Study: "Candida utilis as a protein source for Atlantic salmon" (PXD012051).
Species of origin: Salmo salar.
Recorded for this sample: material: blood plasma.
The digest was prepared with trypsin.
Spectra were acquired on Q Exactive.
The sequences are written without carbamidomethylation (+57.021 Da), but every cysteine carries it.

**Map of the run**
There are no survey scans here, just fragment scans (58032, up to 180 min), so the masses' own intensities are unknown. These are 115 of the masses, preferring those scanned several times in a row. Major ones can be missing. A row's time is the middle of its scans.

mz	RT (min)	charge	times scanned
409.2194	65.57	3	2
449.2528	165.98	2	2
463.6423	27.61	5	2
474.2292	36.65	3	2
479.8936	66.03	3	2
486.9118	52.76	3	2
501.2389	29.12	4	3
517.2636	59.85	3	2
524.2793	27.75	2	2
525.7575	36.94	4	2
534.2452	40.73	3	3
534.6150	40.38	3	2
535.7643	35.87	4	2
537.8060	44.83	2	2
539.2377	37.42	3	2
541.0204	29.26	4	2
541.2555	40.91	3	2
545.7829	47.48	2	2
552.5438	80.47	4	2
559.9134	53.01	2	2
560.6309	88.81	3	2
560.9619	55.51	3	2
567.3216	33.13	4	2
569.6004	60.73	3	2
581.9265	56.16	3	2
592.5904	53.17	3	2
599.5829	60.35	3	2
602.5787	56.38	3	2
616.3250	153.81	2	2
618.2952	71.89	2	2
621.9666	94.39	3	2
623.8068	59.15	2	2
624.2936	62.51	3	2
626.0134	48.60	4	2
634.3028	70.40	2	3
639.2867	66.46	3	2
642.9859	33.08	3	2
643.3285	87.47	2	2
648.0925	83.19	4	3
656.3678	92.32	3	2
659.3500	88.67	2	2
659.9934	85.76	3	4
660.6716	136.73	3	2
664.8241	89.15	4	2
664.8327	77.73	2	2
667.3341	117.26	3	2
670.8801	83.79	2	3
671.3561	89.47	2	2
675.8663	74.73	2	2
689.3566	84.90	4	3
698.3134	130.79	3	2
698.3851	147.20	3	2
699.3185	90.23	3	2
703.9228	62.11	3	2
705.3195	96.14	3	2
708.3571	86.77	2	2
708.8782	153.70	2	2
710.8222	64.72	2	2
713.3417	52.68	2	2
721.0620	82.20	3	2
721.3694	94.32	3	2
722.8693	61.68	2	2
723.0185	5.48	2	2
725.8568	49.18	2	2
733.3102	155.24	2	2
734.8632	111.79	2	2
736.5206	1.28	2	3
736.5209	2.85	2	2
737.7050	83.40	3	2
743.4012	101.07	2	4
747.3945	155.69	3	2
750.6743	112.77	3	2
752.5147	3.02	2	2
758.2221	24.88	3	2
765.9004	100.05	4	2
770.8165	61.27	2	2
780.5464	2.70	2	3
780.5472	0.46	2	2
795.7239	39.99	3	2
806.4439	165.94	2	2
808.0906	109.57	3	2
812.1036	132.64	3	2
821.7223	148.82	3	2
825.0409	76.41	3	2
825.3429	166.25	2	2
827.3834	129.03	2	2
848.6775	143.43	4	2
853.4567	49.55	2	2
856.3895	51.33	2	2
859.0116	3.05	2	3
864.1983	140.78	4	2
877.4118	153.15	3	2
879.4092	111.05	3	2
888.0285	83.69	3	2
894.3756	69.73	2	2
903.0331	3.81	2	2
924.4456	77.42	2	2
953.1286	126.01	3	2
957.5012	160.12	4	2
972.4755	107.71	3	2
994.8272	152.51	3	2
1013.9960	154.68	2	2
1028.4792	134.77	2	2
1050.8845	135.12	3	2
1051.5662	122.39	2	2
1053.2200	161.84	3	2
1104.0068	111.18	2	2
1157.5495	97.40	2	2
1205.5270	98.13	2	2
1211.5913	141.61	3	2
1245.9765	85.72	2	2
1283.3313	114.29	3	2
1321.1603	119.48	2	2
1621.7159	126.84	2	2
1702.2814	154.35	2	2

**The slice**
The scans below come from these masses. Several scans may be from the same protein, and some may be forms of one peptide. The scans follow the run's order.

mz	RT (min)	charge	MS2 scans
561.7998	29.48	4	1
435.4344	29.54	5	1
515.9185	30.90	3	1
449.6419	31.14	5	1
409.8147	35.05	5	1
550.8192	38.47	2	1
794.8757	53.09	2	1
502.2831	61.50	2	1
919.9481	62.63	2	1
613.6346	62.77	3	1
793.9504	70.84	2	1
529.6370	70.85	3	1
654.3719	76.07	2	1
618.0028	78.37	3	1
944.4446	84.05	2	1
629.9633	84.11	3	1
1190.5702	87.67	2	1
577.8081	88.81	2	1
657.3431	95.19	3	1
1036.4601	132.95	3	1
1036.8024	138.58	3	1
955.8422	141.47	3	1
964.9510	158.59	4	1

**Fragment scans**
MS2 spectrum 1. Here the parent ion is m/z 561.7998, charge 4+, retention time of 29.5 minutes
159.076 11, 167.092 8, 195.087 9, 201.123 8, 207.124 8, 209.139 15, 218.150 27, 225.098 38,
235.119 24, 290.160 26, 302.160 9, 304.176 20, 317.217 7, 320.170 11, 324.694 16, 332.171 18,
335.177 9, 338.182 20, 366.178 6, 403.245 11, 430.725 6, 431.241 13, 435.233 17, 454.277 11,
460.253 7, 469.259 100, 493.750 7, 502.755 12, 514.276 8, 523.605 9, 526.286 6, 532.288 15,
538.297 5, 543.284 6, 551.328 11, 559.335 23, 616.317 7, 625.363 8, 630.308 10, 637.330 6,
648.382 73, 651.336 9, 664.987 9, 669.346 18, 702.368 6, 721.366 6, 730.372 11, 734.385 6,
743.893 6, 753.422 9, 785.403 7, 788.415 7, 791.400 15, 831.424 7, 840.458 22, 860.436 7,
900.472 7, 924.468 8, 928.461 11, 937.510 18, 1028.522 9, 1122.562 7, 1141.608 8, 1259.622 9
Plausible peptides:
* HSLPPHPTHVLGEGHPPHVKA [very high, 99%]
Protein: Alpha-2-HS-glycoprotein 1 (ahsg1, A0A1S3KKE9)
Ions assigned: internal-GH-CO 167.092, internal-GH 195.087, y2-NH3+ 201.123, internal-PH-CO 207.124, y2+ 218.150, b2+ 225.098, internal-PH 235.119, y3+ 317.217, b3-H2O+ 320.170, y6++ 324.694, internal-PPH 332.171, b6++ 335.177, b3+ 338.182, internal-PPHV 431.241, b4+ 435.233, y4+ 454.277, b9-H2O++ 493.750, b9++ 502.755, b5-H2O+ 514.276, b5+ 532.288, b10-H2O++ 543.284, y5+ 551.328, internal-PPHVK 559.335, y6+ 648.382, b6-H2O+ 651.336, b6+ 669.346, b14-H2O++ 721.366, b14++ 730.372, y15++ 788.415, y10+ 1028.522, y11+ 1141.608

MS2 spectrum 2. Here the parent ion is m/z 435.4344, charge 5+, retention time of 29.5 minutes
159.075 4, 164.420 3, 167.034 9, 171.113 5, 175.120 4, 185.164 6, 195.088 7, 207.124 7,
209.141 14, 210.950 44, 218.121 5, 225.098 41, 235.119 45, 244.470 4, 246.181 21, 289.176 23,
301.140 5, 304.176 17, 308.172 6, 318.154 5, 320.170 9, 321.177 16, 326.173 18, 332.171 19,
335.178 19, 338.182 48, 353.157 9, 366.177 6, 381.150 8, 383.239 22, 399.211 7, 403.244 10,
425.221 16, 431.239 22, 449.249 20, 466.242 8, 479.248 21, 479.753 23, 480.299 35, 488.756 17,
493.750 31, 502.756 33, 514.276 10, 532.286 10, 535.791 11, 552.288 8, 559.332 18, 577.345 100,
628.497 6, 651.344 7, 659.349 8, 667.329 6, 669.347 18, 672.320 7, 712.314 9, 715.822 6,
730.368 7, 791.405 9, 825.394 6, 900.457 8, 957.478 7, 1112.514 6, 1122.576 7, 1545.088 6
Compared with scan 1, the neutral mass is about 71.03 Da lighter. Shared peaks include that scan's b2+, b3+, b5+, b6+, b6++, b9++ and b14++. Shifted by that mass, divided by the ion's charge: scan 1's y3+ to 246.181 (y2+ here), y4+ to 383.239 (y3+ here), y6+ to 577.345 (y5+ here), y6++ to 289.176 (y5++ here), y10+ to 957.478 (y9+ here).
Plausible peptides:
* HSLPPHPTHVLGEGHPPHVK [very high, 99%]
Protein: Alpha-2-HS-glycoprotein 1 (ahsg1, A0A1S3KKE9)
Ions assigned: internal-LG 171.113, internal-GH 195.088, internal-PH-CO 207.124, b4++ 218.121, b2+ 225.098, internal-PH 235.119, y2+ 246.181, y5++ 289.176, b3-H2O+ 320.170, b6-H2O++ 326.173, internal-PPH 332.171, b6++ 335.178, b3+ 338.182, internal-GEGH 381.150, y3+ 383.239, b8-H2O++ 425.221, internal-PPHV 431.239, y9++ 479.248, y9++ isotope 479.753, b9-H2O++ 493.750, b9++ 502.756, b5-H2O+ 514.276, b5+ 532.286, y10++ 535.791, b10++ 552.288, y5+ 577.345, internal-PPHPTH 667.329, b6+ 669.347, b14++ 730.368, y8+ 900.457, y9+ 957.478

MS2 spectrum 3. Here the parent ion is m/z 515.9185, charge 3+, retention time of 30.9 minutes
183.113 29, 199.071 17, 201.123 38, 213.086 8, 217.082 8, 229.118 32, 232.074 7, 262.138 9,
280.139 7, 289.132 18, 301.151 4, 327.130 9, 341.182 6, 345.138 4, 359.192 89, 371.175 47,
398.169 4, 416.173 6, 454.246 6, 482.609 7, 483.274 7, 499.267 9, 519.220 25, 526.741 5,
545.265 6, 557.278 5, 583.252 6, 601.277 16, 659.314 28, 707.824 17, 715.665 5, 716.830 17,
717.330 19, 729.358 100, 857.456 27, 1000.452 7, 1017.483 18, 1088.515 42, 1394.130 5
Plausible peptides:
* IDTQACKPLCPDK [very high, 99%]
Protein: Alpha-2-HS-glycoprotein 1 (ahsg1, A0A1S3KKE9)
Ions assigned: internal-DT-H2O 199.071, a2+ 201.123, internal-PD 213.086, internal-DT 217.082, b2+ 229.118, internal-AC 232.074, y2+ 262.138, internal-CK 289.132, internal-TQA 301.151, internal-DTQ-H2O 327.130, y3-H2O+ 341.182, internal-DTQ 345.138, y3+ 359.192, internal-PLC 371.175, internal-DTQA 416.173, internal-CKPL 499.267, y4+ 519.220, internal-PLCPD 583.252, y11++ 659.314, y12-H2O++ 707.824, y12++ 716.830, y12++ isotope 717.330, y6+ 729.358, y7+ 857.456, y8-NH3+ 1000.452, y8+ 1017.483, y9+ 1088.515

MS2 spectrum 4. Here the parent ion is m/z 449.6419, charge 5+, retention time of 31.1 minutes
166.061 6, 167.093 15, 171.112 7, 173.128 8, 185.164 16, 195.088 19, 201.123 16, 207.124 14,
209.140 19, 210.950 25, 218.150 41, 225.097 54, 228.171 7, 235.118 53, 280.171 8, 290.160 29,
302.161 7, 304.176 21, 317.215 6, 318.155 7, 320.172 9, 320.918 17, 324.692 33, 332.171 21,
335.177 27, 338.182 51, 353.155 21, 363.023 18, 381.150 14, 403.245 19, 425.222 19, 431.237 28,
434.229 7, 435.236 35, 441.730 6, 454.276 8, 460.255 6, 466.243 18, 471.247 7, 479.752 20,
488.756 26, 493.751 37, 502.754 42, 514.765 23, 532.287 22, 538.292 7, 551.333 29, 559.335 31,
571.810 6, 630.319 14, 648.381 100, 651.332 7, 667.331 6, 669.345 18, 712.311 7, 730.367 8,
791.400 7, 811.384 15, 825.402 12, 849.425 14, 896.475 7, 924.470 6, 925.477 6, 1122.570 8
The same neutral mass as scan 1, at another charge, but 2 min later. Shared peaks include that scan's b9++, b14++, y2+, y3+, y4+, y5+, y6+ and y6++.
Plausible peptides:
* HSLPPHPTHVLGEGHPPHVKA [very high, 99%]
Protein: Alpha-2-HS-glycoprotein 1 (ahsg1, A0A1S3KKE9)
Ions assigned: internal-GH-CO 167.093, internal-LG 171.112, internal-GH 195.088, y2-NH3+ 201.123, internal-PH-CO 207.124, y2+ 218.150, b2+ 225.097, internal-VK 228.171, internal-PH 235.118, y3+ 317.215, b3-H2O+ 320.172, y6++ 324.692, internal-PPH 332.171, b6++ 335.177, b3+ 338.182, internal-GEGH 381.150, b8-H2O++ 425.222, internal-PPHV 431.237, b8++ 434.229, b4+ 435.236, y4+ 454.276, b9-H2O++ 493.751, b9++ 502.754, y10++ 514.765, b5+ 532.287, y5+ 551.333, internal-PPHVK 559.335, y6+ 648.381, b6-H2O+ 651.332, internal-PPHPTH 667.331, b6+ 669.345, b14++ 730.367, b8-H2O+ 849.425, y17-H2O++ 896.475

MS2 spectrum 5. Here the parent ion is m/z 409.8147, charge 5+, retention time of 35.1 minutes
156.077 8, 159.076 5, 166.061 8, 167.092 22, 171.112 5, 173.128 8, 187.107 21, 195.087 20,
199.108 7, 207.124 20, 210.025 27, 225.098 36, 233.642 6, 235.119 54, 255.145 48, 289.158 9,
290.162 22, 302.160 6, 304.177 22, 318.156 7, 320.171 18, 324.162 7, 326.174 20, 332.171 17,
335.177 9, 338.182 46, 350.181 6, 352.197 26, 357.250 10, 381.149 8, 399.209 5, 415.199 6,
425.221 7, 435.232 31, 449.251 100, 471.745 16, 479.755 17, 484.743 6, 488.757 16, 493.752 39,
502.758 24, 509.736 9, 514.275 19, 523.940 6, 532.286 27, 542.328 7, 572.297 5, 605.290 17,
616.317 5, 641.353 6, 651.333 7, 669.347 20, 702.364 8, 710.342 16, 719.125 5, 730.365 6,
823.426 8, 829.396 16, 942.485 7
Relative to scan 2, the neutral mass is about 128.10 Da lighter. Recurring here: that scan's b2+, b3+, b5+, b6+, b6++, b9++ and b14++. Moved by the same mass, divided by the ion's charge: scan 2's y3+ to 255.145 (y2+ here), y5+ to 449.251 (y4+ here), y9+ to 829.396 (y8+ here), y9++ to 415.199 (y8++ here), y10++ to 471.745 (y9++ here).
Plausible peptides:
* HSLPPHPTHVLGEGHPPHV [very high, 99%]
Protein: Alpha-2-HS-glycoprotein 1 (ahsg1, A0A1S3KKE9)
Ions assigned: internal-GH-CO 167.092, internal-LG 171.112, internal-GH 195.087, internal-PT 199.108, internal-PH-CO 207.124, b2+ 225.098, internal-PH 235.119, y2+ 255.145, b3-H2O+ 320.171, b6-H2O++ 326.174, internal-PPH 332.171, b6++ 335.177, b3+ 338.182, y3+ 352.197, internal-GEGH 381.149, y8++ 415.199, b8-H2O++ 425.221, b4+ 435.232, y4+ 449.251, y9++ 471.745, b9-H2O++ 493.752, b9++ 502.758, b5-H2O+ 514.275, b5+ 532.286, a6+ 641.353, b6-H2O+ 651.333, b6+ 669.347, b14++ 730.365, y8+ 829.396, y9+ 942.485

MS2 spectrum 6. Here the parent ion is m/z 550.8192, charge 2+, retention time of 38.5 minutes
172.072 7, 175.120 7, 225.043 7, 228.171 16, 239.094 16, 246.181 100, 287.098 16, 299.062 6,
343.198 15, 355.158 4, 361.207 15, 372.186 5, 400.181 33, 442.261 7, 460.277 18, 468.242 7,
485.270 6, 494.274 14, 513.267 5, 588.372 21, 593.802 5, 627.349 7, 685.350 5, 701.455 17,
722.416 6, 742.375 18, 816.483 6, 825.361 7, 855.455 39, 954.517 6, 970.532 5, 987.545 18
Plausible peptides:
* LGNDLKVDVK [very high, 99%]
Protein: Complement C3 (LOC106569365, A0A1S3LZ12)
Ions assigned: internal-GN 172.072, y2-H2O+ 228.171, y2+ 246.181, internal-GND 287.098, y3-H2O+ 343.198, y3+ 361.207, a4+ 372.186, b4+ 400.181, y4-H2O+ 442.261, y4+ 460.277, y9-H2O++ 485.270, y9++ 494.274, b5+ 513.267, y5+ 588.372, y6+ 701.455, b7-H2O+ 722.416, y7+ 816.483, b8+ 855.455, b9+ 954.517, y9+ 987.545

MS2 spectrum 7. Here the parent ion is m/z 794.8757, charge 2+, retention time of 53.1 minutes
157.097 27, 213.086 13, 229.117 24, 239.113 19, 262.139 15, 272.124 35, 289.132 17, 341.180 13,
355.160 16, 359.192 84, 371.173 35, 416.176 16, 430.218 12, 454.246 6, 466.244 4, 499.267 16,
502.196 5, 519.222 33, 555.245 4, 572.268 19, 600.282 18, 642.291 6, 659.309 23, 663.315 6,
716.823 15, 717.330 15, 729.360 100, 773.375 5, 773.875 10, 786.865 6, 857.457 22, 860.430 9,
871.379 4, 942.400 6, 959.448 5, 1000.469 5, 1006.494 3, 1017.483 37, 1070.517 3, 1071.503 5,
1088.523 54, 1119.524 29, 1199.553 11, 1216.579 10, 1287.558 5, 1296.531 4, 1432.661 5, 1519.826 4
Relative to scan 3, this peptide measures about 43.00 Da heavier. Shared peaks include that scan's y3+, y4+, y6+, y7+, y8+, y9+, y11++ and y12++. Moved by the same mass: scan 3's b2+ to 272.124.
Plausible peptides:
* (+43.01)-IDTQACKPLCPDK [high, 85%]
Protein: Alpha-2-HS-glycoprotein 1 (ahsg1, A0A1S3KKE9)
Ions assigned: b1+ 157.097, internal-PD 213.086, y2+ 262.139, b2+ 272.124, internal-CK 289.132, y3-H2O+ 341.180, b3-H2O+ 355.160, y3+ 359.192, internal-PLC 371.173, internal-DTQA 416.176, internal-CKPL 499.267, y4-NH3+ 502.196, y4+ 519.222, b5-NH3+ 555.245, b5+ 572.268, y10-NH3++ 600.282, y11++ 659.309, y12++ 716.823, y12++ isotope 717.330, y6+ 729.360, y7+ 857.457, y8-NH3+ 1000.469, y8+ 1017.483, b9+ 1070.517, y9-NH3+ 1071.503, y9+ 1088.523, y10-NH3+ 1199.553, y10+ 1216.579, y12+ 1432.661

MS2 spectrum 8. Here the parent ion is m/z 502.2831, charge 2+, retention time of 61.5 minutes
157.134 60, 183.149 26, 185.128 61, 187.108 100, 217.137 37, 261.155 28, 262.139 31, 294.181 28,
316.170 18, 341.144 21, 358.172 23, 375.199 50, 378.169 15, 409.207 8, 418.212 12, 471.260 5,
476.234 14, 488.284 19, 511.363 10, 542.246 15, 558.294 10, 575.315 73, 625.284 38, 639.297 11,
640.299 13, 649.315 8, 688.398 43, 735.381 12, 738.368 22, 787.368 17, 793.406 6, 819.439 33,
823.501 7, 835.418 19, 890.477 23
Plausible peptides:
* LAMLSINNK [very high, 99%]
Protein: Alpha-2-HS-glycoprotein 1 (ahsg1, A0A1S3KKE9)
Ions assigned: a2+ 157.134, b2+ 185.128, y2+ 261.155, b3+ 316.170, y3-NH3+ 358.172, y3+ 375.199, y4-NH3+ 471.260, y4+ 488.284, y5+ 575.315, y6+ 688.398, y7+ 819.439, y8+ 890.477

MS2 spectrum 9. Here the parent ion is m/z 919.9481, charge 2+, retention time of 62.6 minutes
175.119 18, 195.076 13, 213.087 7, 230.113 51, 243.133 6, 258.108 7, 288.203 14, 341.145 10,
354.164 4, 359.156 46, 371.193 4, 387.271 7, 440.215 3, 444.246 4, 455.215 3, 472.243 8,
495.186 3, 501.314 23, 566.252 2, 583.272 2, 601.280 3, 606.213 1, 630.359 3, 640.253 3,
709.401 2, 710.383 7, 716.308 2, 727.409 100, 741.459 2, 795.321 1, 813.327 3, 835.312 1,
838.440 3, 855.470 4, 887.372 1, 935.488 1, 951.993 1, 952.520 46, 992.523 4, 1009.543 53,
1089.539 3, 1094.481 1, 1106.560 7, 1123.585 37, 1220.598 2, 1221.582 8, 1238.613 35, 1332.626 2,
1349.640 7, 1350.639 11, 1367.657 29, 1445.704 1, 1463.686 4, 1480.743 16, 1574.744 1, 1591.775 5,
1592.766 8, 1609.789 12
Plausible peptides:
* TQELEDNGPQPENVLR [moderate, 75%]
Ions assigned: y1+ 175.119, b2-NH3+ 213.087, b2+ 230.113, internal-EL 243.133, internal-QE 258.108, y2+ 288.203, b3-H2O+ 341.145, b3+ 359.156, internal-QEL 371.193, y3+ 387.271, internal-PENV 440.215, a4+ 444.246, b4-NH3+ 455.215, b4+ 472.243, y4+ 501.314, internal-PQPEN 566.252, b5-H2O+ 583.272, b5+ 601.280, y5+ 630.359, y6-H2O+ 709.401, y6-NH3+ 710.383, b6+ 716.308, y6+ 727.409, b7-NH3+ 813.327, y7-NH3+ 838.440, y7+ 855.470, b8+ 887.372, y8-NH3+ 935.488, y8+ 952.520, y9-NH3+ 992.523, y9+ 1009.543, b10-H2O+ 1094.481, y10-NH3+ 1106.560, y10+ 1123.585, y11-H2O+ 1220.598, y11-NH3+ 1221.582, y11+ 1238.613, y12-H2O+ 1349.640, y12-NH3+ 1350.639, y12+ 1367.657, y13+ 1480.743, y14-H2O+ 1591.775, y14-NH3+ 1592.766, y14+ 1609.789

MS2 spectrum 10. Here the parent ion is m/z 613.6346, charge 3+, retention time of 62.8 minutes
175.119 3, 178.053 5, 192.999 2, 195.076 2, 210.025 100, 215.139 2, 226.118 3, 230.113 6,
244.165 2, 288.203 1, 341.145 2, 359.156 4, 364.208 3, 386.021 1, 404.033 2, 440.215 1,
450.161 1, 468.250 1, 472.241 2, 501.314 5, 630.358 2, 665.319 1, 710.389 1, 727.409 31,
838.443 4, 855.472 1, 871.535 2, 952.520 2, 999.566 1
Plausible peptides:
* TQELEDNGPQPENVLR [moderate, 75%]
Ions assigned: y1+ 175.119, b2+ 230.113, y2+ 288.203, b3-H2O+ 341.145, b3+ 359.156, y6++ 364.208, internal-PENV 440.215, y8-NH3++ 468.250, b4+ 472.241, y4+ 501.314, y5+ 630.358, y6-NH3+ 710.389, y6+ 727.409, y7-NH3+ 838.443, y7+ 855.472, y8+ 952.520

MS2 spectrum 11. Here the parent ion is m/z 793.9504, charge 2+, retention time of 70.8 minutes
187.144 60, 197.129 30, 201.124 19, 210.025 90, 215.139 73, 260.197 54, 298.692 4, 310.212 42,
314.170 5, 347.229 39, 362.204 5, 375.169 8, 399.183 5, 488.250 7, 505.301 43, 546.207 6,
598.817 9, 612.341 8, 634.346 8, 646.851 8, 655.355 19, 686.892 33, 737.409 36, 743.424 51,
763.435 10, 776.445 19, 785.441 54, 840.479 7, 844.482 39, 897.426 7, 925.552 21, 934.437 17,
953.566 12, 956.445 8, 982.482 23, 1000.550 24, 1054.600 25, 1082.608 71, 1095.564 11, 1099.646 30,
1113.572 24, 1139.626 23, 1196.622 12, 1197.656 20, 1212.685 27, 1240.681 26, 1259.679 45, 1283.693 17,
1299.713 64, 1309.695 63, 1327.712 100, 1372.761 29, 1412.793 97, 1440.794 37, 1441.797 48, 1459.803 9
Plausible peptides:
* LTICVRPLEGTSIK [very high, 99%]
Protein: Complement C3 (LOC106569365, A0A1S3LZ12)
Ions assigned: a2+ 187.144, b2-H2O+ 197.129, internal-SI 201.124, b2+ 215.139, y2+ 260.197, b3-H2O+ 310.212, y3+ 347.229, internal-TIC 375.169, b4+ 488.250, y5+ 505.301, y6+ 634.346, b12-H2O++ 655.355, y12++ 686.892, y13++ 737.409, b6+ 743.424, precursor-NH3++ 785.441, b7+ 840.479, y8+ 844.482, b8+ 953.566, b9+ 1082.608, y10+ 1099.646, b10+ 1139.626, a11+ 1212.685, b11+ 1240.681, y11+ 1259.679, a12+ 1299.713, b12-H2O+ 1309.695, b12+ 1327.712, y12+ 1372.761, a13+ 1412.793, b13+ 1440.794, b13+ isotope 1441.797

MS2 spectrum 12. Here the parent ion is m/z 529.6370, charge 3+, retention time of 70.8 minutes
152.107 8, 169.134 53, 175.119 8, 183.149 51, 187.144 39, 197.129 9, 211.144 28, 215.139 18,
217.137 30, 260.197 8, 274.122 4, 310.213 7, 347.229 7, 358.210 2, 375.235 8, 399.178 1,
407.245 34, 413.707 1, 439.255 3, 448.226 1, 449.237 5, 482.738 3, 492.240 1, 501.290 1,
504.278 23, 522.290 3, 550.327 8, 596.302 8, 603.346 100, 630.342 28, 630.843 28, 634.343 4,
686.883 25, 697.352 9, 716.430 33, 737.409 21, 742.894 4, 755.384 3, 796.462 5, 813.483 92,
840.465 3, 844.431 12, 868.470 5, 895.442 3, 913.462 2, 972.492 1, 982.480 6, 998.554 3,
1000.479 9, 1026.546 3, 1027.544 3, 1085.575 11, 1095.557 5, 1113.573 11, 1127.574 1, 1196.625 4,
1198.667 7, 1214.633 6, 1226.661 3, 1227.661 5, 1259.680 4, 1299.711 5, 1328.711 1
The same neutral mass as scan 11, at another charge and at about the same time. Recurring here: that scan's b2+, y2+, y3+, y6+, y11+, y12++ and y13++.
Plausible peptides:
* LTICVRPLEGTSIK [very high, 99%]
Protein: Complement C3 (LOC106569365, A0A1S3LZ12)
Ions assigned: a2+ 187.144, b2-H2O+ 197.129, b2+ 215.139, y2+ 260.197, b3-H2O+ 310.213, y3+ 347.229, y10++ 550.327, y11++ 630.342, y11++ isotope 630.843, y6+ 634.343, y12++ 686.883, y13++ 737.409, y11+ 1259.680
Probably co-isolated: LMPIVETVR [z=2] - y1+ 175.119, y3+ 375.235, y4+ 504.278, y5+ 603.346, y6+ 716.430, y7+ 813.483

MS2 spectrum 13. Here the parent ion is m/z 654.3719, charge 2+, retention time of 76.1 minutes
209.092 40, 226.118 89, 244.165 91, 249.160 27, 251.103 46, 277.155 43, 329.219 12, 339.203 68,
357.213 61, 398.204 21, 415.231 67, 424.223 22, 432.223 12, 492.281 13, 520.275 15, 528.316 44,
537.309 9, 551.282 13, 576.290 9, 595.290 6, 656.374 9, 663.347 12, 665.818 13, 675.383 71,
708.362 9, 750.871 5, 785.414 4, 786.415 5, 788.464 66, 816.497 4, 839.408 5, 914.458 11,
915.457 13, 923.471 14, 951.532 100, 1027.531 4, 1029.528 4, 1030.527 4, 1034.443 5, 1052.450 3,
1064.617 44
Plausible peptides:
* DKLYLFIGNPK [very high, 99%]
Protein: Complement C3 (LOC106569365, A0A1S3LZ12)
Ions assigned: b2-H2O+ 226.118, y2+ 244.165, internal-LY-CO 249.160, internal-LY 277.155, a3+ 329.219, b3-H2O+ 339.203, b3+ 357.213, y4-NH3+ 398.204, y4+ 415.231, internal-YLF 424.223, internal-FIGN 432.223, a4+ 492.281, b4+ 520.275, y5+ 528.316, internal-LYLF 537.309, y6+ 675.383, y7+ 788.464, y8+ 951.532, y9+ 1064.617

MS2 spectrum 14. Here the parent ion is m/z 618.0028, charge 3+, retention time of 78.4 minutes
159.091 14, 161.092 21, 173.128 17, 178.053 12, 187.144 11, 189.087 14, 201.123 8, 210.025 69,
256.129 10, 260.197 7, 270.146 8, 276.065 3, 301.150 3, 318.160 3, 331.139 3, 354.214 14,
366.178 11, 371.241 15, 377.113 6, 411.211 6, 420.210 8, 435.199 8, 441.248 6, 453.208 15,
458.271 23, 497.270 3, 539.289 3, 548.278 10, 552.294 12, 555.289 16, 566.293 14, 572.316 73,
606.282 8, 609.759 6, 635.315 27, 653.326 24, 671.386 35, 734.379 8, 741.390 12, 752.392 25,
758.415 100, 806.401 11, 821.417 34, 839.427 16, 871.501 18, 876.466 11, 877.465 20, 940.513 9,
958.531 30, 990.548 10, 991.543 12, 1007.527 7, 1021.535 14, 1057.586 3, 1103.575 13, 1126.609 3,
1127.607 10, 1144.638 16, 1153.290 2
Plausible peptides:
* AAPPGNSISVSLSVNSPVR [very high, 99%]
Protein: Complement C3 (LOC106569365, A0A1S3LZ12)
Ions assigned: internal-SI-CO 173.128, internal-SI 201.123, internal-SVN 301.150, y3-NH3+ 354.214, internal-PPGN 366.178, y3+ 371.241, y4-NH3+ 441.248, internal-PPGNS 453.208, y4+ 458.271, y5-NH3+ 555.289, internal-PPGNSI 566.293, y5+ 572.316, y6+ 671.386, y7-NH3+ 741.390, y7+ 758.415, y8+ 871.501, b10-H2O+ 876.466, y9-H2O+ 940.513, y9+ 958.531, y10+ 1057.586, y11-H2O+ 1126.609, y11-NH3+ 1127.607, y11+ 1144.638

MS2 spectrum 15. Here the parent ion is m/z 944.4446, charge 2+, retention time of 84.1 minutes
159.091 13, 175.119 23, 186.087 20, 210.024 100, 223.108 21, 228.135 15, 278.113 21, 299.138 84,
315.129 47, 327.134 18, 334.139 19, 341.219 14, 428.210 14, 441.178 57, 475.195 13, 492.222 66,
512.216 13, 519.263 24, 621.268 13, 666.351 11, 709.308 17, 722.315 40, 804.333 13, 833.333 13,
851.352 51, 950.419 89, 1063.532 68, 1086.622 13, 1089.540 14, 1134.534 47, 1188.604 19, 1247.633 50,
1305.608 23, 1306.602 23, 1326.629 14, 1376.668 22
Plausible peptides:
* YYNAELAIVETECNAK [very high, 99%]
Protein: Alpha-2-HS-glycoprotein 1 (ahsg1, A0A1S3KKE9)
Ions assigned: internal-NA 186.087, internal-YN 278.113, a2+ 299.138, internal-NAE 315.129, b2+ 327.134, b3+ 441.178, y4-NH3+ 475.195, y4+ 492.222, b4+ 512.216, y5+ 621.268, y6+ 722.315, y7-H2O+ 833.333, y7+ 851.352, y8+ 950.419, y10+ 1134.534, y11+ 1247.633, y12+ 1376.668

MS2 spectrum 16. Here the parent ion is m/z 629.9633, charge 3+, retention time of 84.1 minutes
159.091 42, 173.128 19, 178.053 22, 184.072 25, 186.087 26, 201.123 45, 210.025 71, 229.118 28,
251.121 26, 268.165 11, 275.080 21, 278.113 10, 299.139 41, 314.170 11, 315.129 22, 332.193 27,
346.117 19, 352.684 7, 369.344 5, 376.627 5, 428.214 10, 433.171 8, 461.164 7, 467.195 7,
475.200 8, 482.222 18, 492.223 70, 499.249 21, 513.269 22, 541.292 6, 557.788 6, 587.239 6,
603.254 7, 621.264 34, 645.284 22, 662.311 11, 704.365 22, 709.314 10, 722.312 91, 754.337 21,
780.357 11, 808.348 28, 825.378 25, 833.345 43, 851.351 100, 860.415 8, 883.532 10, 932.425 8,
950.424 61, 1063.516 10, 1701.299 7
Same neutral mass as scan 15, at another charge and at about the same time. The peaks in common include that scan's y4+, y5+, y6+, y7+ and y8+.
Plausible peptides:
* YYNAELAIVETECNAK [very high, 99%]
Protein: Alpha-2-HS-glycoprotein 1 (ahsg1, A0A1S3KKE9)
Ions assigned: internal-NA 186.087, y2-NH3+ 201.123, internal-VE 229.118, internal-CN 275.080, internal-YN 278.113, a2+ 299.139, internal-AEL 314.170, internal-NAE 315.129, y3+ 332.193, internal-CNA 346.117, internal-NAEL 428.214, y8-NH3++ 467.195, y4-NH3+ 475.200, y4+ 492.223, y5-H2O+ 603.254, y5+ 621.264, y6+ 722.312, b6+ 754.337, b7-NH3+ 808.348, b7+ 825.378, y7-H2O+ 833.345, y7+ 851.351, y8-H2O+ 932.425, y8+ 950.424, y9+ 1063.516

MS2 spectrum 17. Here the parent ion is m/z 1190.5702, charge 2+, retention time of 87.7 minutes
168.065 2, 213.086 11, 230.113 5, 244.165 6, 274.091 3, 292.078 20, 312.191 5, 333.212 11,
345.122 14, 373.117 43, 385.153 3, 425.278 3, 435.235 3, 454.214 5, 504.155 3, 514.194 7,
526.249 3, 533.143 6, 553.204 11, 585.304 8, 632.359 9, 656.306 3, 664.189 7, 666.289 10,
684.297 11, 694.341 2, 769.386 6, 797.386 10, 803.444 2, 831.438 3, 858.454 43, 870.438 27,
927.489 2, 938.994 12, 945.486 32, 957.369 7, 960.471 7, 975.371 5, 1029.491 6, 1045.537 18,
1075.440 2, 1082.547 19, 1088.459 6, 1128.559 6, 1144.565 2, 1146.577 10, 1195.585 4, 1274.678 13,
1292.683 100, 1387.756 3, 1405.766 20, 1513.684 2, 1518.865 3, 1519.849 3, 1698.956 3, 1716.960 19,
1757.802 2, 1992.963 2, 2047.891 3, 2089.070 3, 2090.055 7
Plausible peptides:
* MCPDCPTLLPLHSPEGLESVK [very high, 99%]
Protein: Alpha-2-HS-glycoprotein 1 (ahsg1, A0A1S3KKE9)
Ions assigned: internal-PD 213.086, b2+ 292.078, internal-PTL 312.191, y3+ 333.212, internal-CPD 373.117, internal-PTLL 425.278, internal-PLHS 435.235, b4+ 504.155, internal-PEGLE 526.249, internal-CPDC 533.143, y6+ 632.359, b5+ 664.189, internal-PDCPTL 684.297, y8+ 858.454, y17++ 938.994, y9+ 945.486, b8-H2O+ 957.369, b8+ 975.371, y10+ 1082.547, b9+ 1088.459, y12-H2O+ 1274.678, y12+ 1292.683, y13-H2O+ 1387.756, y13+ 1405.766, y16+ 1716.960, y19+ 2089.070

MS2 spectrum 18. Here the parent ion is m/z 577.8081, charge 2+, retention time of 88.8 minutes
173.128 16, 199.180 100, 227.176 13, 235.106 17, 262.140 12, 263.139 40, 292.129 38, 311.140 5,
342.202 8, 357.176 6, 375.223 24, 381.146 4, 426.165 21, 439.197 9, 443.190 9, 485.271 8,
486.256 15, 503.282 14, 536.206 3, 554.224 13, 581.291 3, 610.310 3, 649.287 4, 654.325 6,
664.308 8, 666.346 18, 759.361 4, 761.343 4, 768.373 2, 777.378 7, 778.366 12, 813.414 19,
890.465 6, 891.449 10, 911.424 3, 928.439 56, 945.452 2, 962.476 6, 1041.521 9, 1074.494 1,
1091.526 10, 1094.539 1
Plausible peptides:
* LIDFYQLDK [very high, 99%]
Protein: Complement C3 (LOC106569365, A0A1S3LZ12)
Ions assigned: a2+ 199.180, b2+ 227.176, y2+ 262.140, internal-YQ 292.129, internal-FY 311.140, b3+ 342.202, internal-QLD 357.176, y3+ 375.223, internal-DFY 426.165, internal-FYQ 439.197, y4-H2O+ 485.271, y4-NH3+ 486.256, y4+ 503.282, internal-DFYQ 554.224, y5+ 666.346, y6+ 813.414, y7+ 928.439, y8+ 1041.521

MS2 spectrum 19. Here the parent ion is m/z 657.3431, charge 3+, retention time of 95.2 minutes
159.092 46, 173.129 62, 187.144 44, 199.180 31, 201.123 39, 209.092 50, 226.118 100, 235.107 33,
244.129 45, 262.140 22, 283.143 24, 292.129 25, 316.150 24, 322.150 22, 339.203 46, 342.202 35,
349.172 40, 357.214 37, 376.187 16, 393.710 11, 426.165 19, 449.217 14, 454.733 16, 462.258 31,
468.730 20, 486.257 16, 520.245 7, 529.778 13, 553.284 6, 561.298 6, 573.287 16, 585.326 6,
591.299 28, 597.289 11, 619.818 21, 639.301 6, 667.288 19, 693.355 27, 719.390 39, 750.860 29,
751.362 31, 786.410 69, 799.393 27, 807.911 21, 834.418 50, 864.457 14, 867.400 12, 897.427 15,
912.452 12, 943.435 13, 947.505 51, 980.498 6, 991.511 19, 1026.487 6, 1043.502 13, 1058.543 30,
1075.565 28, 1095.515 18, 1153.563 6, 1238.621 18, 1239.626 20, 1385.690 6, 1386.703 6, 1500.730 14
Plausible peptides:
* DKLIDFYQLDKELSDK [very high, 99%]
Protein: Complement C3 (LOC106569365, A0A1S3LZ12)
Ions assigned: internal-LS-CO 173.129, internal-LS 201.123, b2-H2O+ 226.118, b2+ 244.129, y2+ 262.140, internal-YQ 292.129, internal-LSD 316.150, b3-H2O+ 339.203, internal-LID 342.202, y3+ 349.172, b3+ 357.214, internal-IDF 376.187, internal-DFY 426.165, y4+ 462.258, internal-LDKE 486.257, internal-YQLD 520.245, y9-NH3++ 529.778, y5-H2O+ 573.287, b5+ 585.326, y5+ 591.299, y10++ 619.818, y11++ 693.355, y6+ 719.390, y12++ 750.860, y12++ isotope 751.362, y7+ 834.418, b15++ 912.452, y8+ 947.505, y9-NH3+ 1058.543, y9+ 1075.565, y10+ 1238.621, y10+ isotope 1239.626, y11+ 1385.690, y11+ isotope 1386.703, y12+ 1500.730

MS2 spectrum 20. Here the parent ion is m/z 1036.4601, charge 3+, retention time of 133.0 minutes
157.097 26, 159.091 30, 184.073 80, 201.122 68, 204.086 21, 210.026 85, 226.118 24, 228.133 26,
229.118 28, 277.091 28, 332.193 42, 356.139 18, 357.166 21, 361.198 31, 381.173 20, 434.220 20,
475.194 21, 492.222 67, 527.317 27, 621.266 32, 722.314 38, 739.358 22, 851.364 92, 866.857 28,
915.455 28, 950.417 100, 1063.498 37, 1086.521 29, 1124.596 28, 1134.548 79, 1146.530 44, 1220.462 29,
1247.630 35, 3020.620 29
Plausible peptides:
* ITSGYMM(+15.99)MTGMYYNAELAIVETECNAK [very low, 25%]
* ITSGYM(+15.99)MMTGMYYNAELAIVETECNAK [very low, 25%]
* ITSGYMMM(+15.99)TGMYYNAELAIVETECNAK [very low, 20%]
* ITSGYMMMTGM(+15.99)YYNAELAIVETECNAK [very low, 20%]
The fragments leave the site open.
Protein: Alpha-2-HS-glycoprotein 1 (ahsg1, A0A1S3KKE9)
Ions assigned, assuming the first: y2-NH3+ 201.122, internal-VE 229.118, y3+ 332.193, y4-NH3+ 475.194, y4+ 492.222, y5+ 621.266, y6+ 722.314, y7+ 851.364, y8+ 950.417, y9+ 1063.498, y10+ 1134.548, y11+ 1247.630

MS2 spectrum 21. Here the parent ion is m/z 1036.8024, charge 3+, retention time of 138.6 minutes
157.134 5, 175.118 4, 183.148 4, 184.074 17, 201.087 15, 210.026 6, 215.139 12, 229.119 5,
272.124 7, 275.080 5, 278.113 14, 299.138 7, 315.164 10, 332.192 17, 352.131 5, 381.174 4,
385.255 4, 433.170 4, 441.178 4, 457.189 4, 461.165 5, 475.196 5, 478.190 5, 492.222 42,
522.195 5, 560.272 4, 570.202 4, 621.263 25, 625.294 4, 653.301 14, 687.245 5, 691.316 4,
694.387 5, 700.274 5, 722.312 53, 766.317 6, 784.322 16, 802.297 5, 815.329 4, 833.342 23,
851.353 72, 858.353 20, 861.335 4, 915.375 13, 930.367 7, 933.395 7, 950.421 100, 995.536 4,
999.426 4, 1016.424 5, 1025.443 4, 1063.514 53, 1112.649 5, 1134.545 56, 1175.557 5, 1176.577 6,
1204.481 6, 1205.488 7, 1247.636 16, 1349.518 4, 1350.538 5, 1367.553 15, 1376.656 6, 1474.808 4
Plausible peptides:
* ITSGYMMMTGM(+15.99)YYNAELAIVETECNAK isolated at M+1 [moderate, 80%]
* ITSGYMMMTGM(+15.99)YYN(+0.98)AELAIVETECNAK [very low, 5%]
Either deamidation, or the instrument picked a heavier isotope.
Protein: Alpha-2-HS-glycoprotein 1 (ahsg1, A0A1S3KKE9)
Ions assigned, assuming the first: internal-AE 201.087, b2+ 215.139, internal-VE 229.119, internal-CN 275.080, internal-YN 278.113, y3-NH3+ 315.164, y3+ 332.192, internal-GYM 352.131, internal-YYN 441.178, y4-NH3+ 475.196, internal-YNAE 478.190, y4+ 492.222, y5+ 621.263, b6+ 653.301, y6+ 722.312, b7-H2O+ 766.317, y7-H2O+ 833.342, y7+ 851.353, b8+ 915.375, y8-NH3+ 933.395, y8+ 950.421, b9+ 1016.424, y9+ 1063.514, y10+ 1134.545, y11+ 1247.636, y12+ 1376.656

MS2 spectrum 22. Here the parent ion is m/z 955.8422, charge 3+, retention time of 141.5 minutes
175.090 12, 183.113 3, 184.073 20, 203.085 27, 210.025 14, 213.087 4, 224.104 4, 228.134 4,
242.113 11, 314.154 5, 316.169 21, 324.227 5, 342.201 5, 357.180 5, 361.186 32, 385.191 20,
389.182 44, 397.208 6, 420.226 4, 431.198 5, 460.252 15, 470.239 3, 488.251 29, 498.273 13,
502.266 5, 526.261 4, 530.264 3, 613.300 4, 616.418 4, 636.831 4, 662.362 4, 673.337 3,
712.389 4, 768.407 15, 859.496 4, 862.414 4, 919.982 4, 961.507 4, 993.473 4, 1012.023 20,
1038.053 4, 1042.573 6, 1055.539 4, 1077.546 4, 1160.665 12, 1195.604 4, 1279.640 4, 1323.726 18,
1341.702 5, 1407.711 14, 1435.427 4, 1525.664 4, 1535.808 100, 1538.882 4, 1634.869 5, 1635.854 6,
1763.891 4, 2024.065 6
Plausible peptides:
* MAILDVSLPSGFVPDYTSLNELLSRK [high, 90%]
Protein: Complement C3 (LOC106569365, A0A1S3LZ12)
Ions assigned: a2+ 175.090, b2+ 203.085, internal-PD 213.087, internal-PSG-H2O 224.104, internal-LN 228.134, internal-PSG 242.113, b3+ 316.169, internal-ILD 342.201, internal-PSGF 389.182, internal-PSGFV 488.251, b5-H2O+ 526.261, y5+ 616.418, y11++ 662.362, y13++ 768.407, y7+ 859.496, y16++ 919.982, y18++ 1012.023, y9-NH3+ 1042.573, y10+ 1160.665, y11+ 1323.726, y13+ 1535.808, y14+ 1634.869

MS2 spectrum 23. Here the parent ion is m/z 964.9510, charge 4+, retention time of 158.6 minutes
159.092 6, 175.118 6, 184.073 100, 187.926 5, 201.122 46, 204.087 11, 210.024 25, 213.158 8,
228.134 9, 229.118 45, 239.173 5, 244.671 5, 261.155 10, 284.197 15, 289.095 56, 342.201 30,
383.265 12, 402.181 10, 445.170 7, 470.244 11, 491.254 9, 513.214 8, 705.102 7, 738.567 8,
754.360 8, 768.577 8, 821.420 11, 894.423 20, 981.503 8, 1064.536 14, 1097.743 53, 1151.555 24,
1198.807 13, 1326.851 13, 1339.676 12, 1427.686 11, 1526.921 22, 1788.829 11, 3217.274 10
Plausible peptides:
* DIILGDDGSYSYVLSGN(+0.98)TWLEEFESGGEQATFLNK isolated at M+1 [very low, 35%]
* DIILGDDGSYSYVLSGNTWLEEFESGGEQATFLNK isolated at M+2 [very low, 25%]
Either deamidation, or the instrument picked a heavier isotope.
Protein: Complement C3 (LOC106569365, A0A1S3LZ12), if the peptide is right
Ions assigned, assuming the first: imm W 159.092, a2+ 201.122, b2+ 229.118, y2+ 261.155, internal-ILG 284.197, b3+ 342.201, y10+ 1064.536, y11+ 1151.555, y13+ 1427.686

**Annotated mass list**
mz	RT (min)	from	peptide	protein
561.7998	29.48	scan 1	HSLPPHPTHVLGEGHPPHVKA	ahsg1
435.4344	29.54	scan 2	HSLPPHPTHVLGEGHPPHVK	ahsg1
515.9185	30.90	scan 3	IDTQACKPLCPDK	ahsg1
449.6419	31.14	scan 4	HSLPPHPTHVLGEGHPPHVKA	ahsg1
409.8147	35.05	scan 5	HSLPPHPTHVLGEGHPPHV	ahsg1
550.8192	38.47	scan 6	LGNDLKVDVK	Complement C3 (A0A1S3LZ12)
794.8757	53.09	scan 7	(+43.01)-IDTQACKPLCPDK	ahsg1
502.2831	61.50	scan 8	LAMLSINNK	ahsg1
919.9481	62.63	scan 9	TQELEDNGPQPENVLR (uncertain)	-
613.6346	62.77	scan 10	TQELEDNGPQPENVLR (uncertain)	-
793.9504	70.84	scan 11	LTICVRPLEGTSIK	Complement C3 (A0A1S3LZ12)
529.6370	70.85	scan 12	LTICVRPLEGTSIK	Complement C3 (A0A1S3LZ12)
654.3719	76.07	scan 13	DKLYLFIGNPK	Complement C3 (A0A1S3LZ12)
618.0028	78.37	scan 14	AAPPGNSISVSLSVNSPVR	Complement C3 (A0A1S3LZ12)
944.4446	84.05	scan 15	YYNAELAIVETECNAK	ahsg1
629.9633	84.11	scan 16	YYNAELAIVETECNAK	ahsg1
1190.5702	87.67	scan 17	MCPDCPTLLPLHSPEGLESVK	ahsg1
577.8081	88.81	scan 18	LIDFYQLDK	Complement C3 (A0A1S3LZ12)
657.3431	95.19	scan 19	DKLIDFYQLDKELSDK	Complement C3 (A0A1S3LZ12)
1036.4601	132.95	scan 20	ITSGYMM(+15.99)MTGMYYNAELAIVETECNAK (site uncertain)	ahsg1
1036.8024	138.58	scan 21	ITSGYMMMTGM(+15.99)YYNAELAIVETECNAK isolated at M+1 (uncertain)	ahsg1
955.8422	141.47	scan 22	MAILDVSLPSGFVPDYTSLNELLSRK	Complement C3 (A0A1S3LZ12)
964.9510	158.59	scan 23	DIILGDDGSYSYVLSGN(+0.98)TWLEEFESGGEQATFLNK isolated at M+1 (only a guess)	Complement C3 (A0A1S3LZ12), if the peptide is right

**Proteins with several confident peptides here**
- Scans 1, 2, 3, 4, 5, 7, 8, 15, 16, 17, 20 and 21: 8 peptides of Alpha-2-HS-glycoprotein 1 (ahsg1, A0A1S3KKE9). These scans cover residues 47-55, 148-168, 192-218, 221-233 and 377-397 of its 397 residues.
- Scans 6, 11, 12, 13, 14, 18, 19 and 22: 7 peptides of Complement C3 (LOC106569365, A0A1S3LZ12). These scans cover residues 1269-1287, 1373-1428, 1560-1569 and 1589-1599 of its 1642 residues. Scan 23 may belong here too.